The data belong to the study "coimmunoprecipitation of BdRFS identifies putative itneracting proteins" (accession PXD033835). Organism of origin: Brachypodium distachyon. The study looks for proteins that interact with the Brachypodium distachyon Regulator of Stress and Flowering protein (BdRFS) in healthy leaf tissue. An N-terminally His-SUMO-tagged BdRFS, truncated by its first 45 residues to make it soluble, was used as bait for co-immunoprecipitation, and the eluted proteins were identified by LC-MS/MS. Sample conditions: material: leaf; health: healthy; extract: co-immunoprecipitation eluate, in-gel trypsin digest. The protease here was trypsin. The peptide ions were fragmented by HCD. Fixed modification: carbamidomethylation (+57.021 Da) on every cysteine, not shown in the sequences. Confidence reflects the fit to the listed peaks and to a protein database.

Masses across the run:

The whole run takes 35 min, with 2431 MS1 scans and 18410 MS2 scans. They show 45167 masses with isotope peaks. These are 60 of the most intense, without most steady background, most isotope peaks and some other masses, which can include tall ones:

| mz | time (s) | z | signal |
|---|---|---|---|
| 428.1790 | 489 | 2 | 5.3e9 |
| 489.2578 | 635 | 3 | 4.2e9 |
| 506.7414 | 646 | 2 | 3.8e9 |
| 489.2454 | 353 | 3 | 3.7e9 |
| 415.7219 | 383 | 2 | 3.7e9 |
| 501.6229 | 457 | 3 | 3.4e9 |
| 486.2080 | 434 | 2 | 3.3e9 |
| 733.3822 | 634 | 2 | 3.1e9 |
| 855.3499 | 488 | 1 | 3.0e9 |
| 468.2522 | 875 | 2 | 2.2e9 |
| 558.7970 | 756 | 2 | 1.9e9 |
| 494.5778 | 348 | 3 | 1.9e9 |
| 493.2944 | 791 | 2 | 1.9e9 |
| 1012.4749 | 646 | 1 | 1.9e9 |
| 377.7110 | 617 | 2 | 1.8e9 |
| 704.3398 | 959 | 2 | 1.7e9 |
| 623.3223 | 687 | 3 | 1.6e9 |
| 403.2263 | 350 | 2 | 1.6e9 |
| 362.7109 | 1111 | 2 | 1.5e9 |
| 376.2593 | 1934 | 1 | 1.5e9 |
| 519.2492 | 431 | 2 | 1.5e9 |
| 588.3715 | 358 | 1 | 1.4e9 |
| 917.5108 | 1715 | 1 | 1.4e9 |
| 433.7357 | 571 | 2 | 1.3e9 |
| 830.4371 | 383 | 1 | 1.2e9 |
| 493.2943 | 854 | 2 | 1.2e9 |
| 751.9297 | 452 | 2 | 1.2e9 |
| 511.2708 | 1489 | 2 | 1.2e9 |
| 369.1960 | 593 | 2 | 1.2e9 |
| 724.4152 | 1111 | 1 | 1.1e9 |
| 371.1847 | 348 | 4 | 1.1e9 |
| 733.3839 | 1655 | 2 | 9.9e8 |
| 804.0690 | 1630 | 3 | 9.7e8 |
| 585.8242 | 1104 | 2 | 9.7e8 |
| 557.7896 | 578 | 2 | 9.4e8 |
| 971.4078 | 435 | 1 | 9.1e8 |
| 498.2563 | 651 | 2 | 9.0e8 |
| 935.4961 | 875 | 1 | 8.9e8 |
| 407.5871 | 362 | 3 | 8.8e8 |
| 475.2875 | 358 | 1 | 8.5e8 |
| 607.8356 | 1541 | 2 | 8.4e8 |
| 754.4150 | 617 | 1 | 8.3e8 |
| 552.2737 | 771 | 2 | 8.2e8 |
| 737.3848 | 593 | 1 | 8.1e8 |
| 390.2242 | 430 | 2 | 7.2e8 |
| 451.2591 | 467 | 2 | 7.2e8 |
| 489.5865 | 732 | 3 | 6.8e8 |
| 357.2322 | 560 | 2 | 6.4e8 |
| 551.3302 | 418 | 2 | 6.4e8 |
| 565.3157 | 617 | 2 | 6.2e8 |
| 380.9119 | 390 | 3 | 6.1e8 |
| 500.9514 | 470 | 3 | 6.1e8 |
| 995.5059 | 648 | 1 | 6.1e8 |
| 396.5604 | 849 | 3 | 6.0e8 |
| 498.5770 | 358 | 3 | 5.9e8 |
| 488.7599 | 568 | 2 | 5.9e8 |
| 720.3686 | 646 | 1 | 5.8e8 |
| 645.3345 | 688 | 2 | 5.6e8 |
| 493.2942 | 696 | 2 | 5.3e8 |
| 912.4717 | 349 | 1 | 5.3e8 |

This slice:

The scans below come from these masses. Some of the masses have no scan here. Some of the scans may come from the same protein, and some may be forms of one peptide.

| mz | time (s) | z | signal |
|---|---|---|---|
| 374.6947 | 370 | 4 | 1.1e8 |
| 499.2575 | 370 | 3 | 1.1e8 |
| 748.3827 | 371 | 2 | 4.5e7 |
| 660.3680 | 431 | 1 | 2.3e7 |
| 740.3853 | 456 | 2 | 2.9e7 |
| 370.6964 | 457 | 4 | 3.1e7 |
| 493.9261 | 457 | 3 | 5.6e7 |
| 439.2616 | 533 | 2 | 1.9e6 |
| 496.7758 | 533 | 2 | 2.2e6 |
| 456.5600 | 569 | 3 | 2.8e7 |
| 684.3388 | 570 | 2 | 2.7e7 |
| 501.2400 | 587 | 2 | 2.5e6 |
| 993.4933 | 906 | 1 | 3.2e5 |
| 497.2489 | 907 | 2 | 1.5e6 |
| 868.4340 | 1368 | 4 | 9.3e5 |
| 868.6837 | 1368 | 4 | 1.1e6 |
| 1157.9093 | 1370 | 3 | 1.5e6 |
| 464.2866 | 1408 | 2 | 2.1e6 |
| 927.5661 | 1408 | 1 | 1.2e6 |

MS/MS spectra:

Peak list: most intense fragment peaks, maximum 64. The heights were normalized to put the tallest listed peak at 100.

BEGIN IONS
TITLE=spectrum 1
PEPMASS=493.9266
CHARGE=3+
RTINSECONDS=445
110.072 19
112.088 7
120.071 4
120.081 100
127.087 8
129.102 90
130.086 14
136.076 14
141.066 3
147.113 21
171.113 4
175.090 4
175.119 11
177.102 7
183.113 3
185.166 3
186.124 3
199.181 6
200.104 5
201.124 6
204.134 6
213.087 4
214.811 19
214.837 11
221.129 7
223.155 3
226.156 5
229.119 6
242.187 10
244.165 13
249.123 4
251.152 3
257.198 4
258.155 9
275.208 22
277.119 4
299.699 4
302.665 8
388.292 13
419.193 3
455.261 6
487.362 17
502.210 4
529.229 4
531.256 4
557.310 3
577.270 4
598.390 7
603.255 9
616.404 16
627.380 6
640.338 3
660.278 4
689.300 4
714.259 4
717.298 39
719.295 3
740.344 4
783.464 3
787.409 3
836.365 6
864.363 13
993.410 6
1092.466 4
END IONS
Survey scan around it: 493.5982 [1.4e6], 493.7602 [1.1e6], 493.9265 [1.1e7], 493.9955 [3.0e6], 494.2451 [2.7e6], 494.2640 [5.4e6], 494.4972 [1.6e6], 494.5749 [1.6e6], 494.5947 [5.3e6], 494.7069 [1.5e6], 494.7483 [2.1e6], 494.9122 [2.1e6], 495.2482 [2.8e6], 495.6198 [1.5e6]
Assignments:
mz,ion
112.088,imm. R-NH3
120.081,imm. F
129.102,y1-H2O
130.086,y1-NH3
147.113,y1
175.090,a2
201.124,internal-EV-CO
229.119,internal-EV
242.187,internal-IK
249.123,internal-FE-CO
257.198,y2-H2O
275.208,y2
277.119,internal-FE
299.699,y5-H2O^2
388.292,y3
487.362,y4
598.390,y5-H2O
603.255,b5
616.404,y5
660.278,b6
689.300,a7
717.298,b7
864.363,b8
993.410,b9
First choice: AMREDGGFEVIKK - secure
Source protein: Glutamine synthetase (LOC100842712, I1J2T4)

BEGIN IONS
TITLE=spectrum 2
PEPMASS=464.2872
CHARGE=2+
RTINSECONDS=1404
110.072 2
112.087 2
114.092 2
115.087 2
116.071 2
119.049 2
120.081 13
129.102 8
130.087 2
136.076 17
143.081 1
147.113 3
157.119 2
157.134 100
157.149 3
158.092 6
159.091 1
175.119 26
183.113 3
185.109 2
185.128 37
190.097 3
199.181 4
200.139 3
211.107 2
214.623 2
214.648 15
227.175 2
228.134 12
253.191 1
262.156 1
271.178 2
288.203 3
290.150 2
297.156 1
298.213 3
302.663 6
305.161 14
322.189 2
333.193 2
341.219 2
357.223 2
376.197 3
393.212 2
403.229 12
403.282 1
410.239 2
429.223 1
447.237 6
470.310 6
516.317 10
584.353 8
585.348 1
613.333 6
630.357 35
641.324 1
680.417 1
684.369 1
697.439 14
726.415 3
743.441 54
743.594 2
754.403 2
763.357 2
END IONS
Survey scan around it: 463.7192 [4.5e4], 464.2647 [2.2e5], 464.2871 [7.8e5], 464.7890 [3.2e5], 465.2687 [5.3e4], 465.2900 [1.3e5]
Assignments:
mz,ion
112.087,imm. R-NH3
157.134,a2
158.092,y1-NH3
175.119,y1
185.128,b2
199.181,internal-IL-CO
200.139,internal-LN-CO
227.175,internal-IL
228.134,internal-LN
271.178,y2-NH3
288.203,y2
298.213,b3
341.219,internal-ILN
403.229,y3
516.317,y4
613.333,y5-NH3
630.357,y5
726.415,y6-NH3
743.441,y6
First choice: AILNLS(+27.99)LR - probable
Source protein: Glutamine synthetase (LOC100842712, I1J2T4)

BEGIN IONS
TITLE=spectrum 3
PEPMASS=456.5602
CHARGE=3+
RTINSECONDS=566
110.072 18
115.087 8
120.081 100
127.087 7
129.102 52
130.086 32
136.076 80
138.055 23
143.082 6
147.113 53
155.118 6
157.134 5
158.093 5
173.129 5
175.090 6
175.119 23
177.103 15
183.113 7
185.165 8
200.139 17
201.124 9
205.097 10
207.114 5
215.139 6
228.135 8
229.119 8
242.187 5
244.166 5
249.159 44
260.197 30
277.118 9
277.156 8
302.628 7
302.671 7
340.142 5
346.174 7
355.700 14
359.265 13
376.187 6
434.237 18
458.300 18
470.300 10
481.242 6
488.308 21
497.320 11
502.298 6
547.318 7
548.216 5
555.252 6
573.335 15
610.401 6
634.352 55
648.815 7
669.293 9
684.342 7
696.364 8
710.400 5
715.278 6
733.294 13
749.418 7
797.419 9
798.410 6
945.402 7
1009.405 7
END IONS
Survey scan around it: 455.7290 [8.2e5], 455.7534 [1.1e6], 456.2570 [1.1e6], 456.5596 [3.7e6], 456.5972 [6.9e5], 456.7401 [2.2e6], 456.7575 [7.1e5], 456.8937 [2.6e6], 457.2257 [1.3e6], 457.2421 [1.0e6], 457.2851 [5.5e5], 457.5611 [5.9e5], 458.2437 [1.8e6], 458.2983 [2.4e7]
Assignments:
mz,ion
120.081,imm. F
129.102,y1-H2O
130.086,y1-NH3
147.113,y1
242.187,y2-H2O
260.197,y2
359.265,y3
376.187,internal-FEV
470.300,y4-H2O
488.308,y4
548.216,internal-M(+15.99)RED
555.252,b5-CH4SO
648.815,y11^2
669.293,b7-CH4SO
715.278,b7-H2O
733.294,b7
749.418,y7
945.402,b9-CH4SO
1009.405,b9
First choice: AM(+15.99)REDGGFEVIK - secure
Source protein: Glutamine synthetase (LOC100842712, I1J2T4)

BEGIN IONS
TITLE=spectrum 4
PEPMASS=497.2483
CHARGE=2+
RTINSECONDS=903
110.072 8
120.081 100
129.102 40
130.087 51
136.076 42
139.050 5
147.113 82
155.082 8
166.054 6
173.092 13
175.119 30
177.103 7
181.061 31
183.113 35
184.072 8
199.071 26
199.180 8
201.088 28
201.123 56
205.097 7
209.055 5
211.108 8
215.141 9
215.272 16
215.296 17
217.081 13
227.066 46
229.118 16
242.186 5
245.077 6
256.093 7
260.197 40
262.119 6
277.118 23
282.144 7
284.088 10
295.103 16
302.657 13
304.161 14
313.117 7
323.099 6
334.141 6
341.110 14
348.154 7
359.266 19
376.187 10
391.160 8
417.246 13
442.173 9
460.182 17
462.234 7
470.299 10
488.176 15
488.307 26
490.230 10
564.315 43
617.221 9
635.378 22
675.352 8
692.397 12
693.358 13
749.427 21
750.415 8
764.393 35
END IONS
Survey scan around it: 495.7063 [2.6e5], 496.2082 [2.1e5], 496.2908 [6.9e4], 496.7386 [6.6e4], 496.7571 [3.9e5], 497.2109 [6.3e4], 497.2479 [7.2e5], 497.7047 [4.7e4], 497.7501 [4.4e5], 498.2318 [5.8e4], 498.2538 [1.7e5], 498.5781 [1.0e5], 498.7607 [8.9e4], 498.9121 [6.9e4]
Compared with scan 3, the neutral mass is about 374.18 Da lighter. The peaks in common include scan 3's y1, y2, y3, y4 and y7.
Assignments:
mz,ion
120.081,imm. F
129.102,y1-H2O
130.087,y1-NH3
147.113,y1
177.103,internal-GF-CO
201.123,internal-EV-CO
205.097,internal-GF
211.108,internal-EV-H2O
217.081,a2
227.066,b2-H2O
229.118,internal-EV
242.186,y2-H2O
245.077,b2
260.197,y2
262.119,internal-GGF
277.118,internal-FE
284.088,b3-H2O
334.141,internal-GFE
341.110,b4-H2O
359.266,y3
376.187,internal-FEV
391.160,internal-GGFE
470.299,y4-H2O
488.176,b5-H2O
488.307,y4
617.221,b6-H2O
635.378,y5
692.397,y6
749.427,y7
First choice: EDGGFEVIK - secure
Source protein: Glutamine synthetase (LOC100842712, I1J2T4)

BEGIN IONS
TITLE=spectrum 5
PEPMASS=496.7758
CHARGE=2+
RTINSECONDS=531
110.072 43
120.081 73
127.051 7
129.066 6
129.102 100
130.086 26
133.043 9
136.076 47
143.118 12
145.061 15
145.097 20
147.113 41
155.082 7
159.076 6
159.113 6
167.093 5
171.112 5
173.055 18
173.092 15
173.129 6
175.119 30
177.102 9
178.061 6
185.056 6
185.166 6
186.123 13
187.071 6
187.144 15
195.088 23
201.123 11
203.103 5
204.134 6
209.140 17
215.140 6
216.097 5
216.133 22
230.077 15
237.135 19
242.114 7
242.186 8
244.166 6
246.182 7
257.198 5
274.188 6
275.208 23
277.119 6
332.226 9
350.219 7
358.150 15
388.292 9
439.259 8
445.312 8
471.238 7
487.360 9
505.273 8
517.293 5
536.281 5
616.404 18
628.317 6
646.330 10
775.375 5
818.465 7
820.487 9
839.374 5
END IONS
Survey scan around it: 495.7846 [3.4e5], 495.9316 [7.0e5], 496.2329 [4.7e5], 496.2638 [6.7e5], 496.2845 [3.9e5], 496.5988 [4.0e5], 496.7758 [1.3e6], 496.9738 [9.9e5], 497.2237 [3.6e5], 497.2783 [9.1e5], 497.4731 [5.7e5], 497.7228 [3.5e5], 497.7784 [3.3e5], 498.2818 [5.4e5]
Relative to scan 1, this peptide measures about 487.22 Da lighter. Recurring here: that scan's y1, y2, y3, y4 and y5. Shifted by that mass: that scan's b6 to 173.055 (b2 here), b7 to 230.077 (b3 here).
Assignments:
mz,ion
120.081,imm. F
129.102,y1-H2O
130.086,y1-NH3
145.061,a2
147.113,y1
173.055,b2
230.077,b3
257.198,y2-H2O
275.208,y2
388.292,y3
439.259,y8^2
487.360,y4
616.404,y5
820.487,y7
First choice: DGGFEVIKK - secure
Source protein: Glutamine synthetase (LOC100842712, I1J2T4)

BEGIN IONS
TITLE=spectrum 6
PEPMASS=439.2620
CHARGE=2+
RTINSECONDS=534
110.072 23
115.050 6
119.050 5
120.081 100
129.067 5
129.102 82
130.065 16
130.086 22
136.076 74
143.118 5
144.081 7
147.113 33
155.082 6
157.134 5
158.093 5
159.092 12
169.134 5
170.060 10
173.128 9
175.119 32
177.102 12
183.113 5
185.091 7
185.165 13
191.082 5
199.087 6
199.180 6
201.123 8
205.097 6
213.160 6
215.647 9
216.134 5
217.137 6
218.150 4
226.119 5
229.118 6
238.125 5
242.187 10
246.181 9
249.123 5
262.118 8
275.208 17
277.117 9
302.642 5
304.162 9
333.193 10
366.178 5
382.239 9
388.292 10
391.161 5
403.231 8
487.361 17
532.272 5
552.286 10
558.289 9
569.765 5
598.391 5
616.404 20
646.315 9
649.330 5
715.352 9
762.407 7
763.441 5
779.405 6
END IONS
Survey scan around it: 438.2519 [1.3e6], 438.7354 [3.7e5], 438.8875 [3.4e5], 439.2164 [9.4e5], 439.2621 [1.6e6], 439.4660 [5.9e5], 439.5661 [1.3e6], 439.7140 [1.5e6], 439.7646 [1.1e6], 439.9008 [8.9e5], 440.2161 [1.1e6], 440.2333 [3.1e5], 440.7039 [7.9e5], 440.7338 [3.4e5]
Compared with scan 5, this peptide measures about 115.03 Da lighter. The two peak together, so the shorter may have broken off the longer in the ion source. The peaks in common include that scan's y1, y2, y3, y4 and y5. Shifted by that mass: scan 5's b3 to 115.050 (b2 here).
Assignments:
mz,ion
115.050,b2
120.081,imm. F
129.102,y1-H2O
130.086,y1-NH3
147.113,y1
262.118,b3
275.208,y2
382.239,y6^2
388.292,y3
391.161,b4
487.361,y4
598.391,y5-H2O
616.404,y5
First choice: GGFEVIKK - secure
Source protein: Glutamine synthetase (LOC100842712, I1J2T4)

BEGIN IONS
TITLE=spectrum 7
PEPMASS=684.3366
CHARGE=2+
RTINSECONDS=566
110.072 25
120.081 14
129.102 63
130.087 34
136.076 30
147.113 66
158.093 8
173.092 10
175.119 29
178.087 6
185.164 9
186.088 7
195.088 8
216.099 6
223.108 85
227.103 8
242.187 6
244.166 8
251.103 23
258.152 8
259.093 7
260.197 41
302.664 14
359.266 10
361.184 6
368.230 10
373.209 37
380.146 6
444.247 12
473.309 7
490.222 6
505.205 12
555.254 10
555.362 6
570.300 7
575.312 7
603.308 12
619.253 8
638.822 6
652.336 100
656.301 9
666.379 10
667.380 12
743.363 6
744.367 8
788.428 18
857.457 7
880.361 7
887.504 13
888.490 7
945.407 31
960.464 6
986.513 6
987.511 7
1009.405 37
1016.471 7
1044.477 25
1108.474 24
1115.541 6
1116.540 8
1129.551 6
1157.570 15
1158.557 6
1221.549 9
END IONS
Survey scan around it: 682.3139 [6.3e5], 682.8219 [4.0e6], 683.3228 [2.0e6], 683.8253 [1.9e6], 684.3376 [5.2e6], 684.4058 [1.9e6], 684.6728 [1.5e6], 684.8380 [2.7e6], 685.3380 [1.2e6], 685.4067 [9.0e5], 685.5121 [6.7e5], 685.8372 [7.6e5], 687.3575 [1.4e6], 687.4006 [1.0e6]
Same neutral mass as scan 3, in a different charge state and at about the same time. Shared peaks include scan 3's b9, y1, y2 and y3.
Assignments:
mz,ion
120.081,imm. F
129.102,y1-H2O
130.087,y1-NH3
147.113,y1
242.187,y2-H2O
260.197,y2
359.266,y3
505.205,b9^2
555.254,b5-CH4SO
619.253,b5
652.336,parent-CH4SO^2
880.361,b8
945.407,b9-CH4SO
1009.405,b9
1044.477,b10-CH4SO
1108.474,b10
1221.549,b11
First choice: AM(+15.99)REDGGFEVIK - probable
Source protein: Glutamine synthetase (LOC100842712, I1J2T4)
Likely interfering peptide: MSGGDHIHAGTVVGKLEGER, 3+, precursor 684.01. Ions: y1 175.119, y3 361.184, y4 490.222, y5 603.308, y7 788.428

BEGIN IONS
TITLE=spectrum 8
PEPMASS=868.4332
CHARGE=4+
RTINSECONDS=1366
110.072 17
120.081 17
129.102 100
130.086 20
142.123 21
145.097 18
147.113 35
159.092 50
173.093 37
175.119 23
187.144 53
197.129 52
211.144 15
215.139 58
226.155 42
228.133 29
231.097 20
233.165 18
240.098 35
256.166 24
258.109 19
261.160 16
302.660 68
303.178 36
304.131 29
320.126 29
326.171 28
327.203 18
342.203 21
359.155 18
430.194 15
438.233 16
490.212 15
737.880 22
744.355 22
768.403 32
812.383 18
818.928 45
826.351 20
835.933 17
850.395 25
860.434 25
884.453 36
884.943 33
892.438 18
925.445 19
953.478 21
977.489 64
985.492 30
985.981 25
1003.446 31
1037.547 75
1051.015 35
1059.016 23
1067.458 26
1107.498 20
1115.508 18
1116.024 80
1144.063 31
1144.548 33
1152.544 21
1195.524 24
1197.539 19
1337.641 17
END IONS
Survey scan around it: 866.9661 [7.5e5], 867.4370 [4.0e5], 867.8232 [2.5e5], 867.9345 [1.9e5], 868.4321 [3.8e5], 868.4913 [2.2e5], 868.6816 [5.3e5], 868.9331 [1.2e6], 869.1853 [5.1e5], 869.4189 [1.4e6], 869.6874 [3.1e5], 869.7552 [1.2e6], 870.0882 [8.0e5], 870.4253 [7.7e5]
Assignments:
mz,ion
110.072,imm. H
129.102,y1-H2O
130.086,y1-NH3
147.113,y1
159.092,y3-H2O^2
187.144,a2
197.129,b2-H2O
215.139,b2
228.133,internal-AGV
256.166,internal-GVV
326.171,b3-H2O
327.203,internal-AGVV
359.155,internal-TEQ
430.194,internal-TEQA
438.233,internal-DPKP
744.355,y20^3
850.395,y7
1003.446,y18^2
1067.458,y9
1107.498,y20-NH3^2
1116.024,y20^2
1195.524,y11
First choice: ITEQAGVVLTLDPKPIQGDWNGAGCHTNYSTK - uncertain
Source protein: Glutamine synthetase (LOC100842712, I1J2T4), if the peptide is right

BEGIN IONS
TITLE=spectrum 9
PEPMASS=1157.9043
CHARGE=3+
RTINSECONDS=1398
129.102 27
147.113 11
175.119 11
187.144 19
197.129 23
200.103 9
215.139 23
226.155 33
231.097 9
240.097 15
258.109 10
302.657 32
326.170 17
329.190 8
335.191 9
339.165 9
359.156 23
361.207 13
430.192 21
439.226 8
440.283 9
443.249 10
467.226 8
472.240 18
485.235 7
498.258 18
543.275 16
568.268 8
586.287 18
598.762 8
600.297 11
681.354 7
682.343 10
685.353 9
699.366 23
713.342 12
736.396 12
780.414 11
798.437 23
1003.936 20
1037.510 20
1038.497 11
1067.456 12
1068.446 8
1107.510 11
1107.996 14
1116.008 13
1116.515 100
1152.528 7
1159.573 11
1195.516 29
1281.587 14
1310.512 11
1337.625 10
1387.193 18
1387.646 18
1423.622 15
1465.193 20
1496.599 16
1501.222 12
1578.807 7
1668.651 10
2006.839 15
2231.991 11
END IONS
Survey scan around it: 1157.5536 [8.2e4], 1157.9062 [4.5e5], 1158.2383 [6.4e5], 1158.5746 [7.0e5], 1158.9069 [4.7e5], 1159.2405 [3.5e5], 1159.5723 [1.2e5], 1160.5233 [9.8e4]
Assignments:
mz,ion
129.102,y1-H2O
147.113,y1
187.144,a2
197.129,b2-H2O
200.103,internal-QA
215.139,b2
226.155,internal-PK
231.097,internal-TE
240.097,internal-EQ-H2O
258.109,internal-EQ
326.170,b3-H2O
335.191,y3
359.156,internal-TEQ
430.192,internal-TEQA
443.249,internal-LTLD
472.240,b4
498.258,y4
543.275,b5
600.297,b6
681.354,b7-H2O
682.343,b7-NH3
699.366,b7
713.342,y6
780.414,b8-H2O
798.437,b8
1003.936,y18^2
1067.456,y9
1107.510,y20-H2O^2
1107.996,y20-NH3^2
1116.515,y20^2
1195.516,y11
1337.625,y24^2
1465.193,y27^2
1496.599,y13
1668.651,y15
2006.839,y18
2231.991,y20
First choice: ITEQAGVVLTLDPKPIQGDWN(+0.98)GAGCHTNYSTK - secure
Source protein: Glutamine synthetase (LOC100842712, I1J2T4)

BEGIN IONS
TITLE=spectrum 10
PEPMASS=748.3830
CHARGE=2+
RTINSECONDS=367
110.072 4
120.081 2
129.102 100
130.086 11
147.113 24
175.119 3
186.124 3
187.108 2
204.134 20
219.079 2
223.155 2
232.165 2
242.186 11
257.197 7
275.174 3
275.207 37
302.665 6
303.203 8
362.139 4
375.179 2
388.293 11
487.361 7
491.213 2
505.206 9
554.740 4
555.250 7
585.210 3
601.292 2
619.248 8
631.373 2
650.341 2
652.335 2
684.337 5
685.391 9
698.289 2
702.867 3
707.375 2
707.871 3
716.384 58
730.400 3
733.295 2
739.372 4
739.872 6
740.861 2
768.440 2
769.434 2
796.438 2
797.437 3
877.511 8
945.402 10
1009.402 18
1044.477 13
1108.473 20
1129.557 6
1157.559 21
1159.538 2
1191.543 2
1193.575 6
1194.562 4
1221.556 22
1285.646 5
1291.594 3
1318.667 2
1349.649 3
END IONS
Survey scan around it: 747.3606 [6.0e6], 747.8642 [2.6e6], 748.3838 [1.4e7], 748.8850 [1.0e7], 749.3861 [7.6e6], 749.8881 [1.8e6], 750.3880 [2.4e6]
Relative to scan 1, this peptide measures about 15.99 Da heavier. Shared peaks include that scan's y1, y2, y3 and y4. Moved by the same mass: scan 1's b5 to 619.248, b7 to 733.295, b9 to 1009.402.
Assignments:
mz,ion
120.081,imm. F
129.102,y1-H2O
130.086,y1-NH3
147.113,y1
219.079,b2
257.197,y2-H2O
275.207,y2
375.179,b3
388.293,y3
487.361,y4
505.206,b9^2
554.740,b10^2
555.250,b5-CH4SO
619.248,b5
716.384,parent-CH4SO^2
733.295,b7
739.372,parent-H2O^2
739.872,parent-NH3^2
877.511,y8
945.402,b9-CH4SO
1009.402,b9
1044.477,b10-CH4SO
1108.473,b10
1157.559,b11-CH4SO
1221.556,b11
1285.646,b12-CH4SO
1349.649,b12
First choice: AM(+15.99)REDGGFEVIKK - secure
Source protein: Glutamine synthetase (LOC100842712, I1J2T4)

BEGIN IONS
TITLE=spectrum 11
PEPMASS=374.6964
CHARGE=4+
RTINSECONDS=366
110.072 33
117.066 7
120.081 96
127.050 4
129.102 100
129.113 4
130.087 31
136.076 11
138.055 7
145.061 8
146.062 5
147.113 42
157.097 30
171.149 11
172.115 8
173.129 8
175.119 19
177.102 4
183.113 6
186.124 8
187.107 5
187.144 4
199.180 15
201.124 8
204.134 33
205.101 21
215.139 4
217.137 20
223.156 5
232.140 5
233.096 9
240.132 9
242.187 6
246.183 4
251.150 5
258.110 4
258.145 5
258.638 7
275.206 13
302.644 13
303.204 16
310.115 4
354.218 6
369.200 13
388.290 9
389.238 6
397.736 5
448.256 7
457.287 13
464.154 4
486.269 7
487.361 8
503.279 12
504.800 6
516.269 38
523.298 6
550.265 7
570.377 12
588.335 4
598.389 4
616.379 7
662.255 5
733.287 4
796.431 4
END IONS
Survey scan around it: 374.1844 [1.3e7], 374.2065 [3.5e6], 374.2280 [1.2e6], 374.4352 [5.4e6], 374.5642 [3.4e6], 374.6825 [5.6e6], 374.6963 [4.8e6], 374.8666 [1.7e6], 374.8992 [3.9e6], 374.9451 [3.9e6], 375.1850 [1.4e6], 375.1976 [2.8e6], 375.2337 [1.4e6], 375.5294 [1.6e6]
Same neutral mass as scan 10, in a different charge state and at about the same time. Shared peaks include scan 10's b7, y1, y2, y3 and y4.
Assignments:
mz,ion
120.081,imm. F
129.102,y1-H2O
129.113,imm. R
130.087,y1-NH3
147.113,y1
275.206,y2
388.290,y3
487.361,y4
598.389,y5-H2O
733.287,b7
First choice: AM(+15.99)REDGGFEVIKK - probable
Source protein: Glutamine synthetase (LOC100842712, I1J2T4)

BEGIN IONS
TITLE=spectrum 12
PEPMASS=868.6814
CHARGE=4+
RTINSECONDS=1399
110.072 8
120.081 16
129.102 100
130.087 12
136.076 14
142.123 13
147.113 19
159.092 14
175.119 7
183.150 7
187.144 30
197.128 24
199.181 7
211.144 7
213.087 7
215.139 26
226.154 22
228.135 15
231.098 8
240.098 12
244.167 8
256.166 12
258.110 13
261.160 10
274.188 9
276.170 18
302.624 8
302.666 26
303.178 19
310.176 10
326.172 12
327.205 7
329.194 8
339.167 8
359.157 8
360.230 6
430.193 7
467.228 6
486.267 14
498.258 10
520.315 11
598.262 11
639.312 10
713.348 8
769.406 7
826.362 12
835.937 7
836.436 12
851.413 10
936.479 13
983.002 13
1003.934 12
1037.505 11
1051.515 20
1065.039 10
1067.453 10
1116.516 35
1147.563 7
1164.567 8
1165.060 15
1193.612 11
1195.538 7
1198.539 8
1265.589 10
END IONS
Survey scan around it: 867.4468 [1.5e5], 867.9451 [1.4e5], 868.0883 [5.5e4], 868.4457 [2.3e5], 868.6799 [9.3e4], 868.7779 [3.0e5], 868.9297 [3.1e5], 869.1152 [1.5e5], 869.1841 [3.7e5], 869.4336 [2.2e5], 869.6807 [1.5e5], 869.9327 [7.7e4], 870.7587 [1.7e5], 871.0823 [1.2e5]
The same neutral mass as scan 9, at another charge and at about the same time. The peaks in common include scan 9's b2, y1, y4, y6, y9, y18^2 and y20^2.
Assignments:
mz,ion
110.072,imm. H
129.102,y1-H2O
130.087,y1-NH3
136.076,imm. Y
147.113,y1
159.092,y3-H2O^2
187.144,a2
197.128,b2-H2O
215.139,b2
228.135,internal-AGV
256.166,internal-GVV
326.172,b3-H2O
327.205,internal-AGVV
359.157,internal-TEQ
430.193,internal-TEQA
498.258,y4
598.262,y11^2
713.348,y6
1003.934,y18^2
1067.453,y9
1116.516,y20^2
First choice: ITEQAGVVLTLDPKPIQGDWN(+0.98)GAGCHTNYSTK - favoured; else ITEQAGVVLTLDPKPIQ(+0.98)GDWNGAGCHTNYSTK - outside chance
These differ only in where the modification sits.
Source protein: Glutamine synthetase (LOC100842712, I1J2T4), if the peptide is right

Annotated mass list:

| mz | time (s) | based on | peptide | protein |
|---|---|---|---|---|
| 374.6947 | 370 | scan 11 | AM(+15.99)REDGGFEVIKK | Glutamine synthetase (I1J2T4) |
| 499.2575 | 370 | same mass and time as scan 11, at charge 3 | AM(+15.99)REDGGFEVIKK | Glutamine synthetase (I1J2T4) |
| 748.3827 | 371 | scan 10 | AM(+15.99)REDGGFEVIKK | Glutamine synthetase (I1J2T4) |
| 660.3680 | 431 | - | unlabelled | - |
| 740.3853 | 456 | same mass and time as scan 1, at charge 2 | AMREDGGFEVIKK | Glutamine synthetase (I1J2T4) |
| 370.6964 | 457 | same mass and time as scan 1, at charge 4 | AMREDGGFEVIKK | Glutamine synthetase (I1J2T4) |
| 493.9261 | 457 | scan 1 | AMREDGGFEVIKK | Glutamine synthetase (I1J2T4) |
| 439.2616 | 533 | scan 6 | GGFEVIKK | Glutamine synthetase (I1J2T4) |
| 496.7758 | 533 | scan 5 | DGGFEVIKK | Glutamine synthetase (I1J2T4) |
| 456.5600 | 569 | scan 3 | AM(+15.99)REDGGFEVIK | Glutamine synthetase (I1J2T4) |
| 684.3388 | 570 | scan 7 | AM(+15.99)REDGGFEVIK | Glutamine synthetase (I1J2T4) |
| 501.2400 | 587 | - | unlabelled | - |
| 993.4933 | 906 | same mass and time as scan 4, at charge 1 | EDGGFEVIK | Glutamine synthetase (I1J2T4) |
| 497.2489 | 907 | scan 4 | EDGGFEVIK | Glutamine synthetase (I1J2T4) |
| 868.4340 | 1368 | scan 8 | ITEQAGVVLTLDPKPIQGDWNGAGCHTNYSTK (uncertain) | Glutamine synthetase (I1J2T4), if the peptide is right |
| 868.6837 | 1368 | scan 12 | ITEQAGVVLTLDPKPIQGDWN(+0.98)GAGCHTNYSTK (uncertain) | Glutamine synthetase (I1J2T4), if the peptide is right |
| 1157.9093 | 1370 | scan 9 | ITEQAGVVLTLDPKPIQGDWN(+0.98)GAGCHTNYSTK | Glutamine synthetase (I1J2T4) |
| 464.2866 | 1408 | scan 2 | AILNLS(+27.99)LR | Glutamine synthetase (I1J2T4) |
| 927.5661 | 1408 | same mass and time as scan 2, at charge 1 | AILNLS(+27.99)LR | Glutamine synthetase (I1J2T4) |

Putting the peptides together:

- Scans 1, 2, 3, 4, 5, 6, 7, 9, 10 and 11: 7 peptides of Glutamine synthetase (LOC100842712, I1J2T4). These scans cover residues 282-334 of its 430 residues. Scans 8 and 12 may belong here too.